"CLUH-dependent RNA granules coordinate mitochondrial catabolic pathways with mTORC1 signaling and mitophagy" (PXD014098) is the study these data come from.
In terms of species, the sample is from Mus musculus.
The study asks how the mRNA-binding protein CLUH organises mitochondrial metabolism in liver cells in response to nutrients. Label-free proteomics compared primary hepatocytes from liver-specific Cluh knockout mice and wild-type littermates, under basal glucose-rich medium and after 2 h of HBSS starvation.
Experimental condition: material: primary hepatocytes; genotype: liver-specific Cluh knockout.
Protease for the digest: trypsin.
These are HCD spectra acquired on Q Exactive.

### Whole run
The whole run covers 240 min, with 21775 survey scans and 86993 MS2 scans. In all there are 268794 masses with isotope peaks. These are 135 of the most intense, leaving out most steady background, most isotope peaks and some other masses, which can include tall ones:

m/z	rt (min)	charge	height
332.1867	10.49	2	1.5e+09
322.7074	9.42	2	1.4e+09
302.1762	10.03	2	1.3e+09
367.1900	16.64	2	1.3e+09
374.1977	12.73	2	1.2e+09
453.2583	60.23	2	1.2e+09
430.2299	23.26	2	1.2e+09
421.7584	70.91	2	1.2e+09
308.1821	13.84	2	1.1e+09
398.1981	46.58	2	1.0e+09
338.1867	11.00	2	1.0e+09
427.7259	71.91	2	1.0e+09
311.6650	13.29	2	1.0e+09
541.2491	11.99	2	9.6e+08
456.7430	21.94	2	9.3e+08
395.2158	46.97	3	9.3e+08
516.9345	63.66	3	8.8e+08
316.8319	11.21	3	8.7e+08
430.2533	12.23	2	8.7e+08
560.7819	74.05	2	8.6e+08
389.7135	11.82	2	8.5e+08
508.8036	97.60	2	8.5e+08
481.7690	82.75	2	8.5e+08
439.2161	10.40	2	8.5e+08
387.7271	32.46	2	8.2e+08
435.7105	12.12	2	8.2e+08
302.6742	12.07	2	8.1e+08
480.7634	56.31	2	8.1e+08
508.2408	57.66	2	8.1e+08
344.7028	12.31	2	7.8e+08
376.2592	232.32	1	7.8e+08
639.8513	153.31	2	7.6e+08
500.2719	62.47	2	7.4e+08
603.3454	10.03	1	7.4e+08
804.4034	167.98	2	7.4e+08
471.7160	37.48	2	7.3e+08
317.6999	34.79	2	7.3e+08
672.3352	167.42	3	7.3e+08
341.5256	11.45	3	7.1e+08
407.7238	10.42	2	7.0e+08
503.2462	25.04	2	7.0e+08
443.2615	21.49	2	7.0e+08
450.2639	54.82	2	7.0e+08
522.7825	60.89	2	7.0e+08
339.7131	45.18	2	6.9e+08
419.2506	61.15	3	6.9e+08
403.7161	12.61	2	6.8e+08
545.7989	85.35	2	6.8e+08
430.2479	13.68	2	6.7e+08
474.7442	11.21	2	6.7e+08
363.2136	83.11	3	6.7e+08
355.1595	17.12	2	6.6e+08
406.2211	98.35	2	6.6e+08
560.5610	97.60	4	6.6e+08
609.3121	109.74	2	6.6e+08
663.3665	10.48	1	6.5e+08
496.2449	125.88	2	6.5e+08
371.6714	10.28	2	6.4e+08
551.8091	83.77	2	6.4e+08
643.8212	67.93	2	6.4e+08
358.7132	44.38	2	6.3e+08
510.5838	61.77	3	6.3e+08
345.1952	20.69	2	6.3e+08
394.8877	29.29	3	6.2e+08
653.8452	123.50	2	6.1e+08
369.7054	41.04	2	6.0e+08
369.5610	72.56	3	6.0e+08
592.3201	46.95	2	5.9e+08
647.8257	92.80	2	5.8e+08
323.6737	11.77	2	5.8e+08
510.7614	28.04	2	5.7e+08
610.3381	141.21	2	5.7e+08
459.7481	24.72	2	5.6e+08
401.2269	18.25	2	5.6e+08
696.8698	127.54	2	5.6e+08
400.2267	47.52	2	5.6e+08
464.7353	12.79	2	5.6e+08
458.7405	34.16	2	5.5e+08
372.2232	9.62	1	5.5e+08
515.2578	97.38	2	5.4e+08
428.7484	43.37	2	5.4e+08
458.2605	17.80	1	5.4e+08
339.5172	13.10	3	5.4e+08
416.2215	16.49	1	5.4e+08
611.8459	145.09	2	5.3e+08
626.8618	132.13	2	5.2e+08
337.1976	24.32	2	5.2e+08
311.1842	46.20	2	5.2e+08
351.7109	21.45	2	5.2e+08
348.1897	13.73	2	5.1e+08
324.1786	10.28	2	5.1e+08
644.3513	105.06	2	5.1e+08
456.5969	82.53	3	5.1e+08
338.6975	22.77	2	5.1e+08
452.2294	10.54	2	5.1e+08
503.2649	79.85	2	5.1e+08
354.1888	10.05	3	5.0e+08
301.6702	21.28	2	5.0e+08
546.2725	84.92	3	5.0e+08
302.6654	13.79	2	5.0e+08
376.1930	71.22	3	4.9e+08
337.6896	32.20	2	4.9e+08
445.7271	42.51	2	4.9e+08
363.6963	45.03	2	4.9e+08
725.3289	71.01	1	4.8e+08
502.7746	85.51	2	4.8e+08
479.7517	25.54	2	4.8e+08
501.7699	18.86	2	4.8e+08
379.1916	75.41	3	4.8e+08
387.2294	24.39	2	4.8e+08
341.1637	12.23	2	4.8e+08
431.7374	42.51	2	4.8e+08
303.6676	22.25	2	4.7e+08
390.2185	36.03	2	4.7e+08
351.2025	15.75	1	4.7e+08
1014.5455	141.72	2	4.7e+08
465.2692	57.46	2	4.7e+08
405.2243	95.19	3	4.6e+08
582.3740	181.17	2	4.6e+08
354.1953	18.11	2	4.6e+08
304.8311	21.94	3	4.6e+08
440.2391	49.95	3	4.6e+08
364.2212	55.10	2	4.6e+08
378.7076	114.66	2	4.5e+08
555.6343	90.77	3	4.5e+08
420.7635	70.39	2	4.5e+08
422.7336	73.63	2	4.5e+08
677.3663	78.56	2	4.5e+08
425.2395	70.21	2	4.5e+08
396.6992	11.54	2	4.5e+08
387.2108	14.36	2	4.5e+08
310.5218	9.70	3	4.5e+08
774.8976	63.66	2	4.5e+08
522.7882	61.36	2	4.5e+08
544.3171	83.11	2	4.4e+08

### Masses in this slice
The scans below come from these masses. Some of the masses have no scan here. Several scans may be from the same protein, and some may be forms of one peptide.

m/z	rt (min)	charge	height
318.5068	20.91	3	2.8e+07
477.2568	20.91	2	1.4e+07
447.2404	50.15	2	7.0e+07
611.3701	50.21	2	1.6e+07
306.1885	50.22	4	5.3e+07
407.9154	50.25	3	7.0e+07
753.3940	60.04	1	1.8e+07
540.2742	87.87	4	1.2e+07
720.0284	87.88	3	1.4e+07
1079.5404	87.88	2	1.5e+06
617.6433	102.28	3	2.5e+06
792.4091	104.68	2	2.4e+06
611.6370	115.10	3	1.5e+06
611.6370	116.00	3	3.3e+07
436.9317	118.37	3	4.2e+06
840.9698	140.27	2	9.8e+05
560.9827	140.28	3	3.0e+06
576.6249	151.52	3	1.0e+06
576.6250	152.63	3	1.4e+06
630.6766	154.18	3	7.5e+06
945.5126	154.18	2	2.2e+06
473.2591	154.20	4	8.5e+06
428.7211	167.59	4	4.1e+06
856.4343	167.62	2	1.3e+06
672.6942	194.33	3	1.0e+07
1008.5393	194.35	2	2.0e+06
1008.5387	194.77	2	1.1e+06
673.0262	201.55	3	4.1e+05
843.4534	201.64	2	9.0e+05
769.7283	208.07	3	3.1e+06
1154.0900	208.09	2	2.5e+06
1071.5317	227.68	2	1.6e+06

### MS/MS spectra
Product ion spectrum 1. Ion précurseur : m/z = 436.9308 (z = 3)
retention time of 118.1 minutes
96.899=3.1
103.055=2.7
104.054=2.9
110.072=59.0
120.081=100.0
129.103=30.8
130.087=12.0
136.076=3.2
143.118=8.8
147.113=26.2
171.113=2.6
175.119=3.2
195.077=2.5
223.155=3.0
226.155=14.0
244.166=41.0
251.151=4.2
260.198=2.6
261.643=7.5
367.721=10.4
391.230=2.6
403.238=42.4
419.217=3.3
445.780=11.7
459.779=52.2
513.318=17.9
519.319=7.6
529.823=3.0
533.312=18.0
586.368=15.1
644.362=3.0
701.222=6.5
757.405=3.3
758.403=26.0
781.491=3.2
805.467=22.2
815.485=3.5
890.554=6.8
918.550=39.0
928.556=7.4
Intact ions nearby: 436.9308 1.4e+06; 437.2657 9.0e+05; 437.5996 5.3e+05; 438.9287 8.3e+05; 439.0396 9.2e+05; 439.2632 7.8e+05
Sequences that fit:
* HLDRIVALFPK, probability 0.99
Assigned peaks: {"110.072": "Imm-H", "120.081": "Imm-F", "129.103": "y1-H2O", "130.087": "y1-NH3", "143.118": "int. VA-CO", "147.113": "y1", "171.113": "int. VA", "223.155": "a2", "226.155": "y2-H2O", "244.166": "y2", "251.151": "b2", "261.643": "b4++", "367.721": "b6++", "391.230": "y3", "403.238": "b7++", "459.779": "b8++", "529.823": "y9++", "533.312": "b9++", "586.368": "y10++", "805.467": "b7", "890.554": "a8", "918.550": "b8"}

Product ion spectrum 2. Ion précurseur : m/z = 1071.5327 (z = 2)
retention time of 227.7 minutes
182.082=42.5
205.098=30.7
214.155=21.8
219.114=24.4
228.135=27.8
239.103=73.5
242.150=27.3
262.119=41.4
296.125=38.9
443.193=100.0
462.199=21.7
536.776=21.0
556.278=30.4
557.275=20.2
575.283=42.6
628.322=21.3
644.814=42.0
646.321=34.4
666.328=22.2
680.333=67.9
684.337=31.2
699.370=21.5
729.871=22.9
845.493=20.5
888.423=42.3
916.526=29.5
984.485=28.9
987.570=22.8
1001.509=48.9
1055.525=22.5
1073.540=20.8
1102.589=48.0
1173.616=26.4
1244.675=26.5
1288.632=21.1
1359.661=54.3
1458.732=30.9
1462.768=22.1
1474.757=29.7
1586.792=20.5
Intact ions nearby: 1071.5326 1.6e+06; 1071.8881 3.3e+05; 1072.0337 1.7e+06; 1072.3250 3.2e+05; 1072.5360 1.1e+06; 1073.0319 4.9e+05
Sequences that fit:
* AFAGDIANQLATDAVQIFGGY, probability 0.99
Assigned peaks: {"182.082": "y1", "205.098": "int. FG", "214.155": "int. QL-CO", "219.114": "b2", "228.135": "int. VQ", "239.103": "y2", "242.150": "int. QL", "262.119": "int. FGG", "296.125": "y3", "443.193": "y4", "462.199": "b5", "556.278": "y5", "557.275": "b6-H2O", "575.283": "b6", "646.321": "b7", "684.337": "y6", "888.423": "b9", "984.485": "b10-NH3", "1001.509": "b10", "1055.525": "b11-NH3", "1288.632": "b13", "1359.661": "b14", "1458.732": "b15", "1586.792": "b16"}

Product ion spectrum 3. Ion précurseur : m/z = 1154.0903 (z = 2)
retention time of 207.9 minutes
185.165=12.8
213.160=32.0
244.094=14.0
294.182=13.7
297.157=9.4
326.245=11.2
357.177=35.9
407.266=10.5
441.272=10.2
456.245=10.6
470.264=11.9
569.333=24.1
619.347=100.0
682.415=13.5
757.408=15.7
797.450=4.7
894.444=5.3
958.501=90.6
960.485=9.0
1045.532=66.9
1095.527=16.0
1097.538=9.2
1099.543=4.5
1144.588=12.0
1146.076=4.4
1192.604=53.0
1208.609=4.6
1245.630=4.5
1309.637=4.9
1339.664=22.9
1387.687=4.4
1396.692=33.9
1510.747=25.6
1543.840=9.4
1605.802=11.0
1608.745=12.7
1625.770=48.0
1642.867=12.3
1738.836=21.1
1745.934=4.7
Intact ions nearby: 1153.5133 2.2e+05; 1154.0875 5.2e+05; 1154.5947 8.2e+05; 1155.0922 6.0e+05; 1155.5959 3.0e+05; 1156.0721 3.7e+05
Sequences that fit:
* LVIDQIDNGFFSPNQPDLFK, probability 0.99
Assigned peaks: {"185.165": "a2", "213.160": "b2", "244.094": "int. DQ", "294.182": "y2", "326.245": "b3", "357.177": "int. IDQ", "407.266": "y3", "441.272": "b4", "456.245": "int. VIDQ", "470.264": "int. IDQI", "569.333": "b5", "619.347": "y5", "682.415": "b6", "797.450": "b7", "958.501": "y8", "1045.532": "y9", "1097.538": "y19++", "1192.604": "y10", "1245.630": "b11-NH3", "1339.664": "y11", "1396.692": "y12", "1510.747": "y13", "1608.745": "y14-NH3", "1625.770": "y14", "1738.836": "y15"}

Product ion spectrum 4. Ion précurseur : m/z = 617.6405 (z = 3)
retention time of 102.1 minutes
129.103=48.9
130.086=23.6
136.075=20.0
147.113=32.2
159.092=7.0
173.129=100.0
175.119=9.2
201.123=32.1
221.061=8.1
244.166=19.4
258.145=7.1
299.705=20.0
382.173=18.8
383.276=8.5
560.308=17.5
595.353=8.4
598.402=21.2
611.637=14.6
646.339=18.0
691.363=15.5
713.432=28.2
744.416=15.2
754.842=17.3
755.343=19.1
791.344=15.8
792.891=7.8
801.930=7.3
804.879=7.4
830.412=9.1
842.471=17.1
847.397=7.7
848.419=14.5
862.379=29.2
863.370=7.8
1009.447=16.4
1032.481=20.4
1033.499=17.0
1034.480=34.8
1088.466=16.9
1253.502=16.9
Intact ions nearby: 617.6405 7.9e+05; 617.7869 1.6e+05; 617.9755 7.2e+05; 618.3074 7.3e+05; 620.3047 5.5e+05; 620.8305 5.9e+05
Sequences that fit: unknown

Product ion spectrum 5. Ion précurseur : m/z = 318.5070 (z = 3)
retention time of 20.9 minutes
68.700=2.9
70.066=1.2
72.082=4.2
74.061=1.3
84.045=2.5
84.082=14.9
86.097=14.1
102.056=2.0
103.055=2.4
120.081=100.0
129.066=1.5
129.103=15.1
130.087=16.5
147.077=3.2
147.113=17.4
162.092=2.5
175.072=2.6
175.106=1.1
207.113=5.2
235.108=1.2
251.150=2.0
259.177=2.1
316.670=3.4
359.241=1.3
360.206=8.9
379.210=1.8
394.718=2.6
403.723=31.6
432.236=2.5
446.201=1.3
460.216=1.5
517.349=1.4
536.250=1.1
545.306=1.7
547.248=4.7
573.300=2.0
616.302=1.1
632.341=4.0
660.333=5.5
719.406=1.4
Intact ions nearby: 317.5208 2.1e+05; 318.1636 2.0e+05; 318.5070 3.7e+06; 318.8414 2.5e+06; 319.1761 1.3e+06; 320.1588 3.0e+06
Sequences that fit:
* FSSDRTIK, probability 0.99
Assigned peaks: {"74.061": "y1++", "84.082": "Imm-K-NH3", "86.097": "Imm-L/I", "120.081": "Imm-F", "129.103": "y1-H2O", "130.087": "y1-NH3", "147.077": "int. SS-CO", "147.113": "y1", "175.072": "int. SS", "207.113": "a2", "235.108": "b2", "259.177": "y4++", "360.206": "y6++", "394.718": "y7-H2O++", "403.723": "y7++", "446.201": "int. SSDR", "460.216": "int. SDRT", "517.349": "y4", "719.406": "y6"}

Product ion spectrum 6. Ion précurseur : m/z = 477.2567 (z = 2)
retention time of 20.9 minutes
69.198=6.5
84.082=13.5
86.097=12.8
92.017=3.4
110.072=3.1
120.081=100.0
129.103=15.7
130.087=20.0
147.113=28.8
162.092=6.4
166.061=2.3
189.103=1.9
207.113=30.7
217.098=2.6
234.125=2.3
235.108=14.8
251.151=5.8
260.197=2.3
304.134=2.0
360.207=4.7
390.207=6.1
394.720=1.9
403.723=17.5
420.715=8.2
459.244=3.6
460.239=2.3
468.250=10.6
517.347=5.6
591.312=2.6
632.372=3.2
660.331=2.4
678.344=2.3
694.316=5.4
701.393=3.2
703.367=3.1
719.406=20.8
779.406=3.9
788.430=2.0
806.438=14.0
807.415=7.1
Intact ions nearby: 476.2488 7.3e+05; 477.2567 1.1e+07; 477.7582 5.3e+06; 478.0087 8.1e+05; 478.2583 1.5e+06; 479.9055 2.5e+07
The same neutral mass as scan 5, at another charge and at about the same time. The peaks in common include that scan's b2, y1, y4, y6, y6++ and y7++.
Sequences that fit:
* FSSDRTIK, probability 0.99
Assigned peaks: {"84.082": "Imm-K-NH3", "86.097": "Imm-L/I", "120.081": "Imm-F", "129.103": "y1-H2O", "130.087": "y1-NH3", "147.113": "y1", "207.113": "a2", "217.098": "b2-H2O", "235.108": "b2", "260.197": "y2", "360.207": "y6++", "394.720": "y7-H2O++", "403.723": "y7++", "468.250": "prec-H2O++", "517.347": "y4", "632.372": "y5", "694.316": "b6", "701.393": "y6-H2O", "719.406": "y6", "788.430": "y7-H2O", "806.438": "y7"}

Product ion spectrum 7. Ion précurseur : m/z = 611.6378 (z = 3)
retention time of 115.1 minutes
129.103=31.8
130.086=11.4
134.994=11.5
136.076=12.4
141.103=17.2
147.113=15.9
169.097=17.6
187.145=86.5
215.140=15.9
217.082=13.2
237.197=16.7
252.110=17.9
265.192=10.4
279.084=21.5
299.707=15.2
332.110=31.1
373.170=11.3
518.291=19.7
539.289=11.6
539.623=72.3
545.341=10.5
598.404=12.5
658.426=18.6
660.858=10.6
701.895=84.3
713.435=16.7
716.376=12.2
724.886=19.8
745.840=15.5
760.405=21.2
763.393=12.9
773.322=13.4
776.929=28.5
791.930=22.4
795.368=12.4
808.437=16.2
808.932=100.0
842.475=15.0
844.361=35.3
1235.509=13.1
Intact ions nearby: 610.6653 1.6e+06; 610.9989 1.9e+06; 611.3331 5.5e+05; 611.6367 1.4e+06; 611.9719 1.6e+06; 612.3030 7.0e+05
Sequences that fit:
* C(pyrocam)SDTRGIAFEDVRVPK, probability 0.65
Assigned peaks: {"129.103": "y1-H2O", "130.086": "y1-NH3", "147.113": "y1", "299.707": "y5++", "598.404": "y5", "713.435": "y6", "745.840": "b13++", "773.322": "b7", "795.368": "b14++", "842.475": "y7", "844.361": "b8", "1235.509": "b11"}

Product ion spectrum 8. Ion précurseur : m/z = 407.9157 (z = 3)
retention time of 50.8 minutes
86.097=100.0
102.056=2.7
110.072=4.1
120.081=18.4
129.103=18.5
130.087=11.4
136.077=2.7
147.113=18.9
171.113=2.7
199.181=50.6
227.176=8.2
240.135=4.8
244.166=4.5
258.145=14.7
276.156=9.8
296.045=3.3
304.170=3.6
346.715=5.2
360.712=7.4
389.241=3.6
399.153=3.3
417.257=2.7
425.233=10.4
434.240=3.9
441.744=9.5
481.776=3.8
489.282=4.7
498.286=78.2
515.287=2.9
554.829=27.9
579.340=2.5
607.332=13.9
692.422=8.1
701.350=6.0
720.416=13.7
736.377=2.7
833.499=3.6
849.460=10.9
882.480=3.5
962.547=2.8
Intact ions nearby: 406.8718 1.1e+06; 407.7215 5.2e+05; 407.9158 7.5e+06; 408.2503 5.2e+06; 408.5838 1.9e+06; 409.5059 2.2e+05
Sequences that fit:
* LIIAREHIEK, probability 0.99
Assigned peaks: {"86.097": "Imm-L/I", "102.056": "Imm-E", "110.072": "Imm-H", "129.103": "y1-H2O", "130.087": "y1-NH3", "147.113": "y1", "199.181": "a2", "227.176": "b2", "258.145": "y2-H2O", "276.156": "y2", "389.241": "y3", "417.257": "b7++", "441.744": "y7++", "489.282": "y8-H2O++", "498.286": "y8++", "554.829": "y9++", "833.499": "b7", "882.480": "y7"}

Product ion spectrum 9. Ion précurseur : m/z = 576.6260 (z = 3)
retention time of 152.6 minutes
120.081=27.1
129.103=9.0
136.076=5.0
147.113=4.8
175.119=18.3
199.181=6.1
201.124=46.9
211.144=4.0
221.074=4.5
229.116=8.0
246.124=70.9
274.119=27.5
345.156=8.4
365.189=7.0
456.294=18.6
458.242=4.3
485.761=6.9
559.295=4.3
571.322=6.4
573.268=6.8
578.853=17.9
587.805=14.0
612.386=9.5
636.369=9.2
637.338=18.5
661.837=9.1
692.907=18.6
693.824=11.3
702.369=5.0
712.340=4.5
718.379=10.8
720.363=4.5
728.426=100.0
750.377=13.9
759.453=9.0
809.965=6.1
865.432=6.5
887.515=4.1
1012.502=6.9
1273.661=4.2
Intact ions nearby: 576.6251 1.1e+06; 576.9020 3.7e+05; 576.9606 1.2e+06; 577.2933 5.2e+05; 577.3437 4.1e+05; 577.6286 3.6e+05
Sequences that fit:
* DIINM(ox)LFYHDRFK, probability 0.99
Assigned peaks: {"120.081": "Imm-F", "129.103": "y1-H2O", "136.076": "Imm-Y", "147.113": "y1", "201.124": "a2", "229.116": "b2", "702.369": "y5", "718.379": "y11-CH4SO++", "750.377": "y11++", "865.432": "y6", "1012.502": "y7"}

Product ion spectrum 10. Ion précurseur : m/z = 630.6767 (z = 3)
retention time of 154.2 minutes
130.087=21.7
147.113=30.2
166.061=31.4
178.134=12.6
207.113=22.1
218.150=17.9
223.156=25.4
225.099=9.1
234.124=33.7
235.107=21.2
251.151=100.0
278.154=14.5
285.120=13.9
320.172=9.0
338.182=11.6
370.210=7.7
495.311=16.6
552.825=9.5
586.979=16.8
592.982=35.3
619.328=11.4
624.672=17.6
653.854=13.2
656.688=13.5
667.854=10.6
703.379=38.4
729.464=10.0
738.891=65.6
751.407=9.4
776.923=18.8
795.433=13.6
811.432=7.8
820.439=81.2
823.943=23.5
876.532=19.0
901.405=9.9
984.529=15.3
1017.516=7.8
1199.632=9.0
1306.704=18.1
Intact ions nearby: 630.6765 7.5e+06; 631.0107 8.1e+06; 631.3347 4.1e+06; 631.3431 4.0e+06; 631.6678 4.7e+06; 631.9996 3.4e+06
Sequences that fit:
* LHSFVSDDIFLREIAK, probability 0.99
Assigned peaks: {"130.087": "y1-NH3", "147.113": "y1", "207.113": "int. SF-CO", "218.150": "y2", "223.156": "a2", "225.099": "int. HS", "234.124": "b4-H2O++", "235.107": "int. SF", "251.151": "b2", "320.172": "b3-H2O", "338.182": "b3", "495.311": "y8++", "552.825": "y9++", "592.982": "y15+++", "624.672": "prec-H2O+++", "653.854": "y11++", "729.464": "y6", "776.923": "y13++", "811.432": "y14-H2O++", "820.439": "y14++", "876.532": "y7", "901.405": "b8", "1306.704": "y11"}

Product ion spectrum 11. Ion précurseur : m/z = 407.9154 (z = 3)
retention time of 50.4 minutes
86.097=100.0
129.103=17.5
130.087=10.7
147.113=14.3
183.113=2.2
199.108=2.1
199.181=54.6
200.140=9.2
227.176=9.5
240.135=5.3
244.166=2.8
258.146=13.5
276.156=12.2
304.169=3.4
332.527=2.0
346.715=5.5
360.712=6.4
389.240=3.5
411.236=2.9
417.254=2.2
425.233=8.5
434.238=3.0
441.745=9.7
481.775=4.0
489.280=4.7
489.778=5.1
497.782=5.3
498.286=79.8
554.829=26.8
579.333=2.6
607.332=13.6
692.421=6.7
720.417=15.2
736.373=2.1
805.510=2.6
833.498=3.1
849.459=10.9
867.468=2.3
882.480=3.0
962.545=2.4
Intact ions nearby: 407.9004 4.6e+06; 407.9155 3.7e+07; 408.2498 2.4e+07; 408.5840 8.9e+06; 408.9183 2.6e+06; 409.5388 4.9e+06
The same precursor as scan 8 and at about the same time. The peaks in common include that scan's b7++, y1, y2, y3, y7, y7++, y8++ and y9++.
Sequences that fit:
* LIIAREHIEK, probability 0.99
Assigned peaks: {"86.097": "Imm-L/I", "129.103": "y1-H2O", "130.087": "y1-NH3", "147.113": "y1", "199.181": "a2", "227.176": "b2", "258.146": "y2-H2O", "276.156": "y2", "332.527": "y8+++", "389.240": "y3", "417.254": "b7++", "441.745": "y7++", "489.280": "y8-H2O++", "489.778": "y8-NH3++", "498.286": "y8++", "554.829": "y9++", "805.510": "a7", "833.498": "b7", "882.480": "y7"}

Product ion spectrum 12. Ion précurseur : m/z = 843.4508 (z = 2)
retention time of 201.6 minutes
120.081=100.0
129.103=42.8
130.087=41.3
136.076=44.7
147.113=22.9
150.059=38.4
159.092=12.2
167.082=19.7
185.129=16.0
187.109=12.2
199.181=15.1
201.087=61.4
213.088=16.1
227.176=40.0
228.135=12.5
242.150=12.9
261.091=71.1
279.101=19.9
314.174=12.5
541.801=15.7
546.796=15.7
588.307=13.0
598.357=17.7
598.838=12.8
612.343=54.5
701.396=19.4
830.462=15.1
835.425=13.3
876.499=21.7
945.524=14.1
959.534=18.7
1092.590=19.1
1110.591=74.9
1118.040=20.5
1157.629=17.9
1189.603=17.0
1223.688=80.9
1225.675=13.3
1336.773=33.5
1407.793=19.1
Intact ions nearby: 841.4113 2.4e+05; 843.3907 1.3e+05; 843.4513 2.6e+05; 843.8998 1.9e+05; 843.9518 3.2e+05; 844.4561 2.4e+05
Sequences that fit:
* LLVEHQGVSFLLAEM, probability 0.99
Assigned peaks: {"120.081": "Imm-F", "150.059": "y1", "185.129": "int. LA", "187.109": "int. VS", "199.181": "a2", "201.087": "int. AE", "227.176": "b2", "261.091": "y2-H2O", "279.101": "y2", "314.174": "int. LAE", "546.796": "b10-H2O++", "612.343": "b11++", "876.499": "b8", "945.524": "b9-H2O", "1092.590": "b10-H2O", "1110.591": "b10", "1223.688": "b11", "1336.773": "b12", "1407.793": "b13"}

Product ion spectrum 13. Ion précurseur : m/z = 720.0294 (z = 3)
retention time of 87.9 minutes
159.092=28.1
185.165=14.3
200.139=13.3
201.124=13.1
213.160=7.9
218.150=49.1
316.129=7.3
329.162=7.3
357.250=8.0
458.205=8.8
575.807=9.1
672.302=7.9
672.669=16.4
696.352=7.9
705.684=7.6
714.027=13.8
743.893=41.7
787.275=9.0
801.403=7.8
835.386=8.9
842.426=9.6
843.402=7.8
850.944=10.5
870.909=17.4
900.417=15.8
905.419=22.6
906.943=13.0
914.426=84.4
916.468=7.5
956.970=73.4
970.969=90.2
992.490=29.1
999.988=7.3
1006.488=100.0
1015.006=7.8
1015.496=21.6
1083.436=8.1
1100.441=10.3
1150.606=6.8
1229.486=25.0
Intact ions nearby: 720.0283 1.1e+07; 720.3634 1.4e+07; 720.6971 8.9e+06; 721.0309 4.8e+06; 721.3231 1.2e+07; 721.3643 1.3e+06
Sequences that fit:
* AAWEVDSGRRNTYYASIAK, probability 0.99
Assigned peaks: {"159.092": "Imm-W", "200.139": "y2-H2O", "201.124": "y2-NH3", "218.150": "y2", "316.129": "int. WE", "329.162": "b3", "458.205": "b4", "672.302": "b6", "672.669": "y17+++", "696.352": "y18+++", "714.027": "prec-H2O+++", "743.893": "y13++", "801.403": "y14++", "835.386": "b14++", "842.426": "y15-NH3++", "850.944": "y15++", "870.909": "b15++", "905.419": "b16-H2O++", "906.943": "y16-NH3++", "914.426": "b16++", "970.969": "b17++", "999.988": "y17-NH3++", "1006.488": "b18++"}

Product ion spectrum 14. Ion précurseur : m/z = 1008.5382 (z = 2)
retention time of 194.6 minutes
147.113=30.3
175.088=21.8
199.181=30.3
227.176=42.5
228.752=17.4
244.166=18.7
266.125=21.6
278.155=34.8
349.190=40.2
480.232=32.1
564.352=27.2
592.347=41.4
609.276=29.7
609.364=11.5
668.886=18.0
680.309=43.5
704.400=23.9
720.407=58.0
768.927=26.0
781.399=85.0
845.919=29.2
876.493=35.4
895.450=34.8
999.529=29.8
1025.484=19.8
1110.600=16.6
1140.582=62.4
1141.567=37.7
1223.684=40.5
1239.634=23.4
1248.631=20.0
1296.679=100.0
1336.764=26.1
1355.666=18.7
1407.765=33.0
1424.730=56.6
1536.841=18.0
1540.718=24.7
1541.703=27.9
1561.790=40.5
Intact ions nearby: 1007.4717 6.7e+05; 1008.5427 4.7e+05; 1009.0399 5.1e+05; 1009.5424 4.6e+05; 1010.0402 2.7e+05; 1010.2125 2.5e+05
Against scan 12, this peptide measures about 330.17 Da heavier. The peaks in common include scan 12's b2, b8, b10, b11 and b12. Moved by the same mass: scan 12's y1 to 480.232 (y4 here), y2 to 609.276 (y5 here).
Sequences that fit:
* LLVEHQGVSFLLAEMAMK, probability 0.99
Assigned peaks: {"147.113": "y1", "199.181": "a2", "227.176": "b2", "266.125": "int. HQ", "278.155": "y2", "349.190": "y3", "480.232": "y4", "564.352": "a5", "592.347": "b5", "609.276": "y5", "668.886": "b12++", "680.309": "y6", "704.400": "b13++", "720.407": "b6", "768.927": "b14++", "781.399": "y14++", "845.919": "y15++", "876.493": "b8", "895.450": "y16++", "999.529": "prec-H2O++", "1110.600": "b10", "1140.582": "y10", "1223.684": "b11", "1296.679": "y12", "1336.764": "b12", "1424.730": "y13", "1536.841": "b14", "1561.790": "y14"}

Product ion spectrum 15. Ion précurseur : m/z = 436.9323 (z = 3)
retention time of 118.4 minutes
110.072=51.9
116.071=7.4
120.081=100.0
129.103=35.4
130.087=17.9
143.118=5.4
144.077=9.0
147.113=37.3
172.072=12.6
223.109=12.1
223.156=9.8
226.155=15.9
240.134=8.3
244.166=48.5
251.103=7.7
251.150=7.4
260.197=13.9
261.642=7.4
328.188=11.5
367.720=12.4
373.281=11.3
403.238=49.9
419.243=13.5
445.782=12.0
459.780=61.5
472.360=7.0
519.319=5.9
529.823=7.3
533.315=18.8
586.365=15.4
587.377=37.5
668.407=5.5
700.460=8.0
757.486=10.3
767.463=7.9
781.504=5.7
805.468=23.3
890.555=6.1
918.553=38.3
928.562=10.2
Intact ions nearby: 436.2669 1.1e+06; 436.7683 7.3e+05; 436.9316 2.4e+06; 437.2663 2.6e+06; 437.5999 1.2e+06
Same precursor as scan 1 and at about the same time. Recurring here: scan 1's b7++, b8, b8++, b9++, y1, y2, y9++ and y10++.
Sequences that fit:
* HLDRIVALFPK, probability 0.99
Assigned peaks: {"110.072": "Imm-H", "120.081": "Imm-F", "129.103": "y1-H2O", "130.087": "y1-NH3", "147.113": "y1", "223.156": "a2", "226.155": "y2-H2O", "244.166": "y2", "251.150": "b2", "261.642": "b4++", "367.720": "b6++", "403.238": "b7++", "459.780": "b8++", "529.823": "y9++", "533.315": "b9++", "586.365": "y10++", "805.468": "b7", "890.555": "a8", "918.553": "b8"}
Another precursor seems to contribute: NGLDVLLK/2 at m/z 436.27, with b2 172.072, y2 260.197, y3 373.281, y5 587.377, y6 700.460, y7 757.486

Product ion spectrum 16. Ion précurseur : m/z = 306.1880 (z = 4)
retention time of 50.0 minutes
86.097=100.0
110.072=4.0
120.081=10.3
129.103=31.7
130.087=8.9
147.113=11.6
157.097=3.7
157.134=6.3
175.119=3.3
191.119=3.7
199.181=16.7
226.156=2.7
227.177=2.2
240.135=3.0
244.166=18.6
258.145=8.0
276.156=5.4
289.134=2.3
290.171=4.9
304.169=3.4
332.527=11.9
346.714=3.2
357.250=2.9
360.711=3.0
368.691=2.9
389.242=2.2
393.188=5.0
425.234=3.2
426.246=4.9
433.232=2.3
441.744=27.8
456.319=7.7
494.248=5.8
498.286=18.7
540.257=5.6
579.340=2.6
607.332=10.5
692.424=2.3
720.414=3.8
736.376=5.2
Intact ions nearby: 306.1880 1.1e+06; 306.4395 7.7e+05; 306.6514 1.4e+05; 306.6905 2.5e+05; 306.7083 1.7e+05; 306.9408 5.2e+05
The same neutral mass as scan 11, in a different charge state and at about the same time. Recurring here: that scan's b2, y1, y2, y3, y7++, y8++ and y8+++.
Sequences that fit:
* LIIAREHIEK, probability 0.99
Assigned peaks: {"86.097": "Imm-L/I", "110.072": "Imm-H", "129.103": "y1-H2O", "130.087": "y1-NH3", "147.113": "y1", "199.181": "a2", "227.177": "b2", "258.145": "y2-H2O", "276.156": "y2", "332.527": "y8+++", "389.242": "y3", "433.232": "y7-NH3++", "441.744": "y7++", "494.248": "int. AREH", "498.286": "y8++"}

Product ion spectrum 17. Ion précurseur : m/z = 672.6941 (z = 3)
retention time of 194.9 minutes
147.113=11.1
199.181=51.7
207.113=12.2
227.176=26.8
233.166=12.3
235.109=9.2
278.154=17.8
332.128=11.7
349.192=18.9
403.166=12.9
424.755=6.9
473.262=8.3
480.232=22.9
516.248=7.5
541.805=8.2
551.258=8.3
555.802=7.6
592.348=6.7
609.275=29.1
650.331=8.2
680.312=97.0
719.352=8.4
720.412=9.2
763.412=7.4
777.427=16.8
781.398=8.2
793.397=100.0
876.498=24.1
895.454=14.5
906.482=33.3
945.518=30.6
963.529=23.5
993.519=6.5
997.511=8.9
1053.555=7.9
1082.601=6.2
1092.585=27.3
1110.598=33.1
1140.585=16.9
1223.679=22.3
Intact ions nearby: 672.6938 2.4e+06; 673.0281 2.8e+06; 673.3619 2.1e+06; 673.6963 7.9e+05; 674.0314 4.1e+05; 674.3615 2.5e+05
The same neutral mass as scan 14, in a different charge state and at about the same time. Shared peaks include scan 14's y2, y3, y4, y5, y6, y10, y14++ and y16++.
Sequences that fit:
* LLVEHQGVSFLLAEMAMK, probability 0.99
Assigned peaks: {"147.113": "y1", "199.181": "a2", "207.113": "int. SF-CO", "227.176": "b2", "235.109": "int. SF", "278.154": "y2", "332.128": "int. AEM", "349.192": "y3", "403.166": "int. AEMA", "473.262": "b9-H2O++", "480.232": "y4", "555.802": "b10++", "592.348": "b5", "609.275": "y5", "680.312": "y6", "720.412": "b6", "777.427": "b7", "781.398": "y14++", "793.397": "y7", "876.498": "b8", "895.454": "y16++", "906.482": "y8", "945.518": "b9-H2O", "963.529": "b9", "1053.555": "y9", "1082.601": "a10", "1092.585": "b10-H2O", "1110.598": "b10", "1140.585": "y10", "1223.679": "b11"}

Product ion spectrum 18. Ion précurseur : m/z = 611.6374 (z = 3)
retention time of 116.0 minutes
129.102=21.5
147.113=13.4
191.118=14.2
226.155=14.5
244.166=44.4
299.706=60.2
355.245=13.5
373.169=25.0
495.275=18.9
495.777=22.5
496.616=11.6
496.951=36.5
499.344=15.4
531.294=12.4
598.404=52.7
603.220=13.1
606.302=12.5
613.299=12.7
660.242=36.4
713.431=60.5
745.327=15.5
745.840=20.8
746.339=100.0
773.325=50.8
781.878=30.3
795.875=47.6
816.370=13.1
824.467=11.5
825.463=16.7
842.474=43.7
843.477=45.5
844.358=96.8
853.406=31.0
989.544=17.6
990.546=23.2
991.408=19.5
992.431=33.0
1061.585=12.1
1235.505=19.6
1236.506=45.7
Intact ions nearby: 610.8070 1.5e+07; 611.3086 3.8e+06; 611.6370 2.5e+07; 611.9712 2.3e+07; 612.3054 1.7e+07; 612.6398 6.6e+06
Sequences that fit:
* C(pyrocam)SDTRGIAFEDVRVPK, probability 0.70
Assigned peaks: {"129.102": "y1-H2O", "147.113": "y1", "226.155": "y2-H2O", "244.166": "y2", "299.706": "y5++", "355.245": "int. VRV", "495.275": "y8++", "495.777": "y8++ 13C", "496.616": "y13+++", "598.404": "y5", "603.220": "b5", "660.242": "b6", "713.431": "y6", "745.327": "a7", "745.840": "b13++", "773.325": "b7", "816.370": "a8", "824.467": "y7-H2O", "842.474": "y7", "843.477": "y7 13C", "844.358": "b8", "989.544": "y8", "1235.505": "b11"}

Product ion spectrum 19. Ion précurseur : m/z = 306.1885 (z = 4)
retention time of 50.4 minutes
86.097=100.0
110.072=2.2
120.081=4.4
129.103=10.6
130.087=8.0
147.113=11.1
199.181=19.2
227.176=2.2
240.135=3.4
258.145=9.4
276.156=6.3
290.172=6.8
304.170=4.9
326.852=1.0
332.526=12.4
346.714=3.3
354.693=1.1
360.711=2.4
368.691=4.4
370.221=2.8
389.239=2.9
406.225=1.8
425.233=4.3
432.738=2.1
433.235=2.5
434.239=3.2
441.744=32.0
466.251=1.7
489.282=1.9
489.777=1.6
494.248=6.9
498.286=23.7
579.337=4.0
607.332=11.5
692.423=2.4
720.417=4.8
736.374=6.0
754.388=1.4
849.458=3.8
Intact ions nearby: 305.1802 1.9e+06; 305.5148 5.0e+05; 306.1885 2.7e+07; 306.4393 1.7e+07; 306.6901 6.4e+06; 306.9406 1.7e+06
Same neutral mass as scan 8, in a different charge state and at about the same time. The peaks in common include that scan's b2, y1, y2, y3, y7++ and y8++.
Sequences that fit:
* LIIAREHIEK, probability 0.99
Assigned peaks: {"86.097": "Imm-L/I", "110.072": "Imm-H", "129.103": "y1-H2O", "130.087": "y1-NH3", "147.113": "y1", "199.181": "a2", "227.176": "b2", "258.145": "y2-H2O", "276.156": "y2", "332.526": "y8+++", "370.221": "y9+++", "389.239": "y3", "406.225": "y6++", "432.738": "y7-H2O++", "433.235": "y7-NH3++", "441.744": "y7++", "489.282": "y8-H2O++", "489.777": "y8-NH3++", "494.248": "int. AREH", "498.286": "y8++"}

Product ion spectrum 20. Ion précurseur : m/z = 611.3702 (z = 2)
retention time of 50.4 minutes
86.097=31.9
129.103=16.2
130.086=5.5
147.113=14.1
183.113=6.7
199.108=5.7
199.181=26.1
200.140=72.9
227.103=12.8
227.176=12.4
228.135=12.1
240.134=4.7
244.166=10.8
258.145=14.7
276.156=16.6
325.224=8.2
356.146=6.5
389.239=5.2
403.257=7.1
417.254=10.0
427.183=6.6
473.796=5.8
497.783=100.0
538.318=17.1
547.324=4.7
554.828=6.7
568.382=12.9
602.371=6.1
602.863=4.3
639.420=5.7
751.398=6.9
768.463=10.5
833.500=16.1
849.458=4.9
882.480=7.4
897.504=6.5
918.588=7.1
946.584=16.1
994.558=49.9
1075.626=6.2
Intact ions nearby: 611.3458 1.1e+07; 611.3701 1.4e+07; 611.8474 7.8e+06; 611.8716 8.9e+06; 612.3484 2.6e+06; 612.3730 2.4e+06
Same neutral mass as scan 8, in a different charge state and at about the same time. The peaks in common include scan 8's b2, b7, b7++, y1, y2, y3, y7 and y9++.
Sequences that fit:
* LIIAREHIEK, probability 0.99
Assigned peaks: {"86.097": "Imm-L/I", "129.103": "y1-H2O", "130.086": "y1-NH3", "147.113": "y1", "199.181": "a2", "227.176": "b2", "258.145": "y2-H2O", "276.156": "y2", "389.239": "y3", "417.254": "b7++", "473.796": "b8++", "538.318": "b9++", "554.828": "y9++", "833.500": "b7", "882.480": "y7", "918.588": "a8", "946.584": "b8", "1075.626": "b9"}
Another precursor seems to contribute: NIPEEAPVKPK/2 at m/z 611.35, with b2 228.135, y2 244.166, y5 568.382, y6 639.420, y7 768.463, y8 897.504, y9 994.558

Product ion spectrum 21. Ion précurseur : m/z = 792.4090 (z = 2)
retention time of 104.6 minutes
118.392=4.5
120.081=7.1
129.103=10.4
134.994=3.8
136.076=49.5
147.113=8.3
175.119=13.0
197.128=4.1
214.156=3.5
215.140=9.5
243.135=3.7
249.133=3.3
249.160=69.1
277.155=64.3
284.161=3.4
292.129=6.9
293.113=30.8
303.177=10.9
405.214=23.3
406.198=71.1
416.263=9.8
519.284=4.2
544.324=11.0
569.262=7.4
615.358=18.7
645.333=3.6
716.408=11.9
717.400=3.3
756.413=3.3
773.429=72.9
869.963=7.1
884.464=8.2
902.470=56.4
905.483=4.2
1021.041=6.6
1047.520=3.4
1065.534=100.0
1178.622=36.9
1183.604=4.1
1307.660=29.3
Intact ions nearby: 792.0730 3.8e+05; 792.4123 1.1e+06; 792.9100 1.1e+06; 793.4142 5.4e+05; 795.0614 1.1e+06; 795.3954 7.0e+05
Sequences that fit:
* IYQ(deam)IYEGTAQIQR, probability 0.99
Assigned peaks: {"136.076": "Imm-Y", "175.119": "y1", "215.140": "int. Q(deam)I-CO", "243.135": "int. Q(deam)I", "249.160": "a2", "277.155": "b2", "293.113": "int. YQ(deam)", "303.177": "y2", "406.198": "b3", "416.263": "y3", "519.284": "b4", "544.324": "y4", "569.262": "int. YQ(deam)IY", "615.358": "y5", "645.333": "y11-H2O++", "716.408": "y6", "773.429": "y7", "884.464": "y8-H2O", "902.470": "y8", "1047.520": "y9-H2O", "1065.534": "y9", "1178.622": "y10", "1307.660": "y11"}

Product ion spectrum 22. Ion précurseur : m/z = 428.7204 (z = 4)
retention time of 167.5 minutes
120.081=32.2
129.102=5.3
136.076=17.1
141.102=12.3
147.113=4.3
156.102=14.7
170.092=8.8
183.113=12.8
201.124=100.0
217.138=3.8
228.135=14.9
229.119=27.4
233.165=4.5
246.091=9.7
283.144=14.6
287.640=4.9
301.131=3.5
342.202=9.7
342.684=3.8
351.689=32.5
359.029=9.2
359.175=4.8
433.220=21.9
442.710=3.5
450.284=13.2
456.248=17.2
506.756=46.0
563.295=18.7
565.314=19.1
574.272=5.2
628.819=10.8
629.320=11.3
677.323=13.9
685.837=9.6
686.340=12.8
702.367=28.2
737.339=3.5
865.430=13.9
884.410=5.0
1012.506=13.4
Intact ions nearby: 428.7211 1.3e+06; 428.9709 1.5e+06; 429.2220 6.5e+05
Against scan 9, this peptide measures about 16.00 Da lighter. Shared peaks include that scan's b2, y1, y5, y6 and y7.
Sequences that fit:
* DIINMLFYHDRFK, probability 0.99
Assigned peaks: {"120.081": "Imm-F", "129.102": "y1-H2O", "136.076": "Imm-Y", "147.113": "y1", "201.124": "a2", "228.135": "int. IN", "229.119": "b2", "246.091": "int. NM", "301.131": "int. YH", "342.202": "b3", "342.684": "y5-H2O++", "351.689": "y5++", "359.175": "int. INM", "433.220": "y6++", "450.284": "y3", "456.248": "b4", "506.756": "y7++", "563.295": "y8++", "565.314": "y4", "628.819": "y9++", "629.320": "y9++ 13C", "677.323": "y10-NH3++", "685.837": "y10++", "686.340": "y10++ 13C", "702.367": "y5", "865.430": "y6", "1012.506": "y7"}

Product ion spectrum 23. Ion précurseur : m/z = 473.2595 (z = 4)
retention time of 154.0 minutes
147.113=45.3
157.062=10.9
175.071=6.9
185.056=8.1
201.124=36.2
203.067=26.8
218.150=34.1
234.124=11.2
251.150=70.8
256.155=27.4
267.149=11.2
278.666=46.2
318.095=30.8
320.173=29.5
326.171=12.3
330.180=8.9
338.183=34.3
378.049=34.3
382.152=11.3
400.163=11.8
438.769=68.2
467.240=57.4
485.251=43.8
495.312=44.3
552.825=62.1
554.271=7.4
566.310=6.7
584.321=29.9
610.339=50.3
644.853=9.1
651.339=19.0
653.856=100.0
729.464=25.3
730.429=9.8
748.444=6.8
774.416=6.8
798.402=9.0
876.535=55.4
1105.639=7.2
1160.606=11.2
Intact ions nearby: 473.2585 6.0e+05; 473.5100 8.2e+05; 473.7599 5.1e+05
The same neutral mass as scan 10, at another charge and at about the same time. The peaks in common include scan 10's b3, y1, y2, y6, y7, y8++, y9++ and y11++.
Sequences that fit:
* LHSFVSDDIFLREIAK, probability 0.99
Assigned peaks: {"147.113": "y1", "175.071": "int. SD-CO", "185.056": "int. SD-H2O", "201.124": "y2-NH3", "203.067": "int. SD", "218.150": "y2", "234.124": "b4-H2O++", "251.150": "b2", "318.095": "int. SDD", "320.173": "b3-H2O", "338.183": "b3", "438.769": "y7++", "467.240": "b4-H2O", "485.251": "b4", "495.312": "y8++", "552.825": "y9++", "566.310": "b5-H2O", "584.321": "b5", "610.339": "y10++", "644.853": "y11-H2O++", "653.856": "y11++", "729.464": "y6", "876.535": "y7"}

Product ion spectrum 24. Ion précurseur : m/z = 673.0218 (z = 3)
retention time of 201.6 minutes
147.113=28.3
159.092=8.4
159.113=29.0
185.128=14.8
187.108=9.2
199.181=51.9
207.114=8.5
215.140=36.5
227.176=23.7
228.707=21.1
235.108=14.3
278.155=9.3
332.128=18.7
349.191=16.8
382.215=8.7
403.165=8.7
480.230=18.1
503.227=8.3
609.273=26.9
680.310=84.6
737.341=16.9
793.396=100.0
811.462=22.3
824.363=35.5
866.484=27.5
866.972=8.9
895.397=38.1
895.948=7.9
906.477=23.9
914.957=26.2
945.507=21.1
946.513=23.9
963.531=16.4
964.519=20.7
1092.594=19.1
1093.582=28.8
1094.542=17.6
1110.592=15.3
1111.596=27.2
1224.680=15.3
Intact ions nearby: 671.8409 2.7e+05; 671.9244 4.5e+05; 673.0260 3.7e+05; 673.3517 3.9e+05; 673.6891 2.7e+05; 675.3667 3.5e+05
Compared with scan 14, the neutral mass is about 0.98 Da heavier. Shared peaks include that scan's b2, y1, y2, y3, y4, y5 and y6. Moved by the same mass, divided by the ion's charge: scan 14's b10 to 1111.596, b11 to 1224.680, y16++ to 895.948.
Sequences that fit:
* LLVEHQ(deam)GVSFLLAEMAMK, probability 0.85
Assigned peaks: {"147.113": "y1", "159.113": "int. VS-CO", "185.128": "int. LA", "187.108": "int. VS", "199.181": "a2", "207.114": "int. SF-CO", "227.176": "b2", "235.108": "int. SF", "278.155": "y2", "332.128": "int. AEM", "349.191": "y3", "403.165": "int. AEMA", "480.230": "y4", "609.273": "y5", "680.310": "y6", "793.396": "y7", "895.948": "y16++", "906.477": "y8", "946.513": "b9-H2O", "964.519": "b9", "1093.582": "b10-H2O", "1094.542": "b10-NH3", "1111.596": "b10", "1224.680": "b11"}

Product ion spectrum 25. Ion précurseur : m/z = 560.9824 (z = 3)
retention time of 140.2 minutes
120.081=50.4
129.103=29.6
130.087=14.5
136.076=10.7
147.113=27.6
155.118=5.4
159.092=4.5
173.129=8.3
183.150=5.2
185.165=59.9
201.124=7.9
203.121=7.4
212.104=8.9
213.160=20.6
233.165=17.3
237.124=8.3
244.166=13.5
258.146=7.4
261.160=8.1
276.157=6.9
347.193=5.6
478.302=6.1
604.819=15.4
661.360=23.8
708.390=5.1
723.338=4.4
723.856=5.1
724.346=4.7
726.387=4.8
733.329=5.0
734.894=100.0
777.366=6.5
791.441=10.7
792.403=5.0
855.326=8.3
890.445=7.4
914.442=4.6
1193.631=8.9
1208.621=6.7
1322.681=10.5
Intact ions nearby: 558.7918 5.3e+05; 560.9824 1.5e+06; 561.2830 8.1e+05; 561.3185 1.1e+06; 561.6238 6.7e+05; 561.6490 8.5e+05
Sequences that fit:
* VIFLENYRVSLAEK, probability 0.99
Assigned peaks: {"120.081": "Imm-F", "129.103": "y1-H2O", "130.087": "y1-NH3", "136.076": "Imm-Y", "147.113": "y1", "173.129": "int. SL-CO", "185.165": "a2", "201.124": "int. SL", "213.160": "b2", "233.165": "int. IF-CO", "258.146": "y2-H2O", "261.160": "int. IF", "276.157": "y2", "347.193": "y3", "604.819": "y10++", "661.360": "y11++", "726.387": "y12-NH3++", "734.894": "y12++", "791.441": "y13++", "1208.621": "y10"}

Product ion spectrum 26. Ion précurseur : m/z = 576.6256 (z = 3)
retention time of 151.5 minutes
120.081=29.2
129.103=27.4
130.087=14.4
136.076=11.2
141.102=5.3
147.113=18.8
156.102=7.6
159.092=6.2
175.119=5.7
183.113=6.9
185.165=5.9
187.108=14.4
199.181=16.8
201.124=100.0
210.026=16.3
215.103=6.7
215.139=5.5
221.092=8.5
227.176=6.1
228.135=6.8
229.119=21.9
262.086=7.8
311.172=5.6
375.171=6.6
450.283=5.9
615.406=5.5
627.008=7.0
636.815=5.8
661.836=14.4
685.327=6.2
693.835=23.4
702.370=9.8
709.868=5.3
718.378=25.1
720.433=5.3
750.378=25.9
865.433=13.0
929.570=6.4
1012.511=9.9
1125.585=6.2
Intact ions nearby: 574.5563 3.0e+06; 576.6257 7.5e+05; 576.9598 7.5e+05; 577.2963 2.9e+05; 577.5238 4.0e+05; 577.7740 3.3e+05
Same precursor as scan 9. Shared peaks include scan 9's b2, y1, y5, y6, y7 and y11++.
Sequences that fit:
* DIINM(ox)LFYHDRFK, probability 0.99
Assigned peaks: {"120.081": "Imm-F", "129.103": "y1-H2O", "130.087": "y1-NH3", "136.076": "Imm-Y", "147.113": "y1", "199.181": "int. II-CO", "201.124": "a2", "227.176": "int. II", "228.135": "int. IN", "229.119": "b2", "262.086": "int. NM(ox)", "375.171": "int. INM(ox)", "450.283": "y3", "636.815": "y9++", "661.836": "y10-CH4SO++", "685.327": "y10-NH3++", "693.835": "y10++", "702.370": "y5", "718.378": "y11-CH4SO++", "750.378": "y11++", "865.433": "y6", "1012.511": "y7", "1125.585": "y8"}

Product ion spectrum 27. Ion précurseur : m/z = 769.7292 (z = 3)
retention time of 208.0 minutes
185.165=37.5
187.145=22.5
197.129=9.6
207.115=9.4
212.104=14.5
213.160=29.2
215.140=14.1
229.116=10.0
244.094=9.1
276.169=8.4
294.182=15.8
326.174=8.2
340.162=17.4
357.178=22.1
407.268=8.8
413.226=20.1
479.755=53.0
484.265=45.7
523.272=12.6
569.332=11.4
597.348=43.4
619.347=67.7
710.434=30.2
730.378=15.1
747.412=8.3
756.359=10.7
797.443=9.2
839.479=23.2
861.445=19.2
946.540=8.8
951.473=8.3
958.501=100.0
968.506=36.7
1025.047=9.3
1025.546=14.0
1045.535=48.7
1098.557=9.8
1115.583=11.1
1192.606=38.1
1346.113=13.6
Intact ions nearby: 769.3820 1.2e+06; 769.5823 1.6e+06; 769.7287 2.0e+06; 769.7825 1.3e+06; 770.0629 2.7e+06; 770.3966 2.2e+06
Same neutral mass as scan 3, in a different charge state and at about the same time. Shared peaks include scan 3's b5, b7, y2, y3, y5, y8, y9 and y10.
Sequences that fit:
* LVIDQIDNGFFSPNQPDLFK, probability 0.99
Assigned peaks: {"185.165": "a2", "212.104": "int. PN", "213.160": "b2", "244.094": "int. DQ", "294.182": "y2", "326.174": "int. PDL", "340.162": "int. PNQ", "357.178": "int. IDQ", "407.268": "y3", "479.755": "y8++", "523.272": "y9++", "569.332": "b5", "619.347": "y5", "730.378": "y6-NH3", "747.412": "y6", "797.443": "b7", "861.445": "y7", "951.473": "b9-NH3", "958.501": "y8", "968.506": "b9", "1045.535": "y9", "1098.557": "b10-NH3", "1115.583": "b10", "1192.606": "y10"}

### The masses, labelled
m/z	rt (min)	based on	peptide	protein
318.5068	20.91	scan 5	FSSDRTIK	Pygl
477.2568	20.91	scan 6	FSSDRTIK	Pygl
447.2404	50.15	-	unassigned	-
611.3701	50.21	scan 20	LIIAREHIEK	Acadm
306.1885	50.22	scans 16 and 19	LIIAREHIEK	Acadm
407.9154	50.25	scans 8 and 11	LIIAREHIEK	Acadm
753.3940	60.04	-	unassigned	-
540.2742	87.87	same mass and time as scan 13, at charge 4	AAWEVDSGRRNTYYASIAK	Acadm
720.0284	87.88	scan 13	AAWEVDSGRRNTYYASIAK	Acadm
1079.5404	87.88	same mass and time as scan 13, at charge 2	AAWEVDSGRRNTYYASIAK	Acadm
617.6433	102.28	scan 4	unassigned	-
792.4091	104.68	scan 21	IYQ(deam)IYEGTAQIQR	Acadm
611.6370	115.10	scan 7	C(pyrocam)SDTRGIAFEDVRVPK (uncertain)	Acadm, if the peptide is right
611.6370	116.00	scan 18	C(pyrocam)SDTRGIAFEDVRVPK (uncertain)	Acadm, if the peptide is right
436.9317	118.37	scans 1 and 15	HLDRIVALFPK	Pygl
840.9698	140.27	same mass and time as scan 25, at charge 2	VIFLENYRVSLAEK	Pygl (or a close relative)
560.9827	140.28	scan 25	VIFLENYRVSLAEK	Pygl (or a close relative)
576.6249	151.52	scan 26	DIINM(ox)LFYHDRFK	Pygl
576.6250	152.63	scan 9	DIINM(ox)LFYHDRFK	Pygl
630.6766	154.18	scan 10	LHSFVSDDIFLREIAK	Pygl
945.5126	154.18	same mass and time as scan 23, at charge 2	LHSFVSDDIFLREIAK	Pygl
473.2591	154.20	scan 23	LHSFVSDDIFLREIAK	Pygl
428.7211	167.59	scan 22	DIINMLFYHDRFK	Pygl
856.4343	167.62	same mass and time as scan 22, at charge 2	DIINMLFYHDRFK	Pygl
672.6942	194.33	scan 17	LLVEHQGVSFLLAEMAMK	Acadm
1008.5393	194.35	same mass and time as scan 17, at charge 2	LLVEHQGVSFLLAEMAMK	Acadm
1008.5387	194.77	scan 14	LLVEHQGVSFLLAEMAMK	Acadm
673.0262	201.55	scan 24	LLVEHQ(deam)GVSFLLAEMAMK	Acadm
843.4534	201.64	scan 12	LLVEHQGVSFLLAEM	Acadm
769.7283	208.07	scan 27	LVIDQIDNGFFSPNQPDLFK	Pygl
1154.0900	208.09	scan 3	LVIDQIDNGFFSPNQPDLFK	Pygl
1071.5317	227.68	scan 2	AFAGDIANQLATDAVQIFGGY	Acadm

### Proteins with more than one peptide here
- Scans 1, 3, 5, 6, 9, 10, 15, 22, 23, 25, 26 and 27: 6 peptides of Glycogen phosphorylase, liver form (Pygl, Q9ET01). These scans cover residues 411-421, 522-537, 643-656, 741-773 and 812-819 of its 850 residues. 1 of the peptides could also come from a close relative.
- Scans 2, 8, 11, 12, 13, 14, 16, 17, 19, 20, 21 and 24: 6 peptides of Medium-chain specific acyl-CoA dehydrogenase, mitochondrial (Acadm, P45952). These scans cover residues 312-329, 340-379 and 396-418 of its 421 residues. Scans 7 and 18 may belong here too.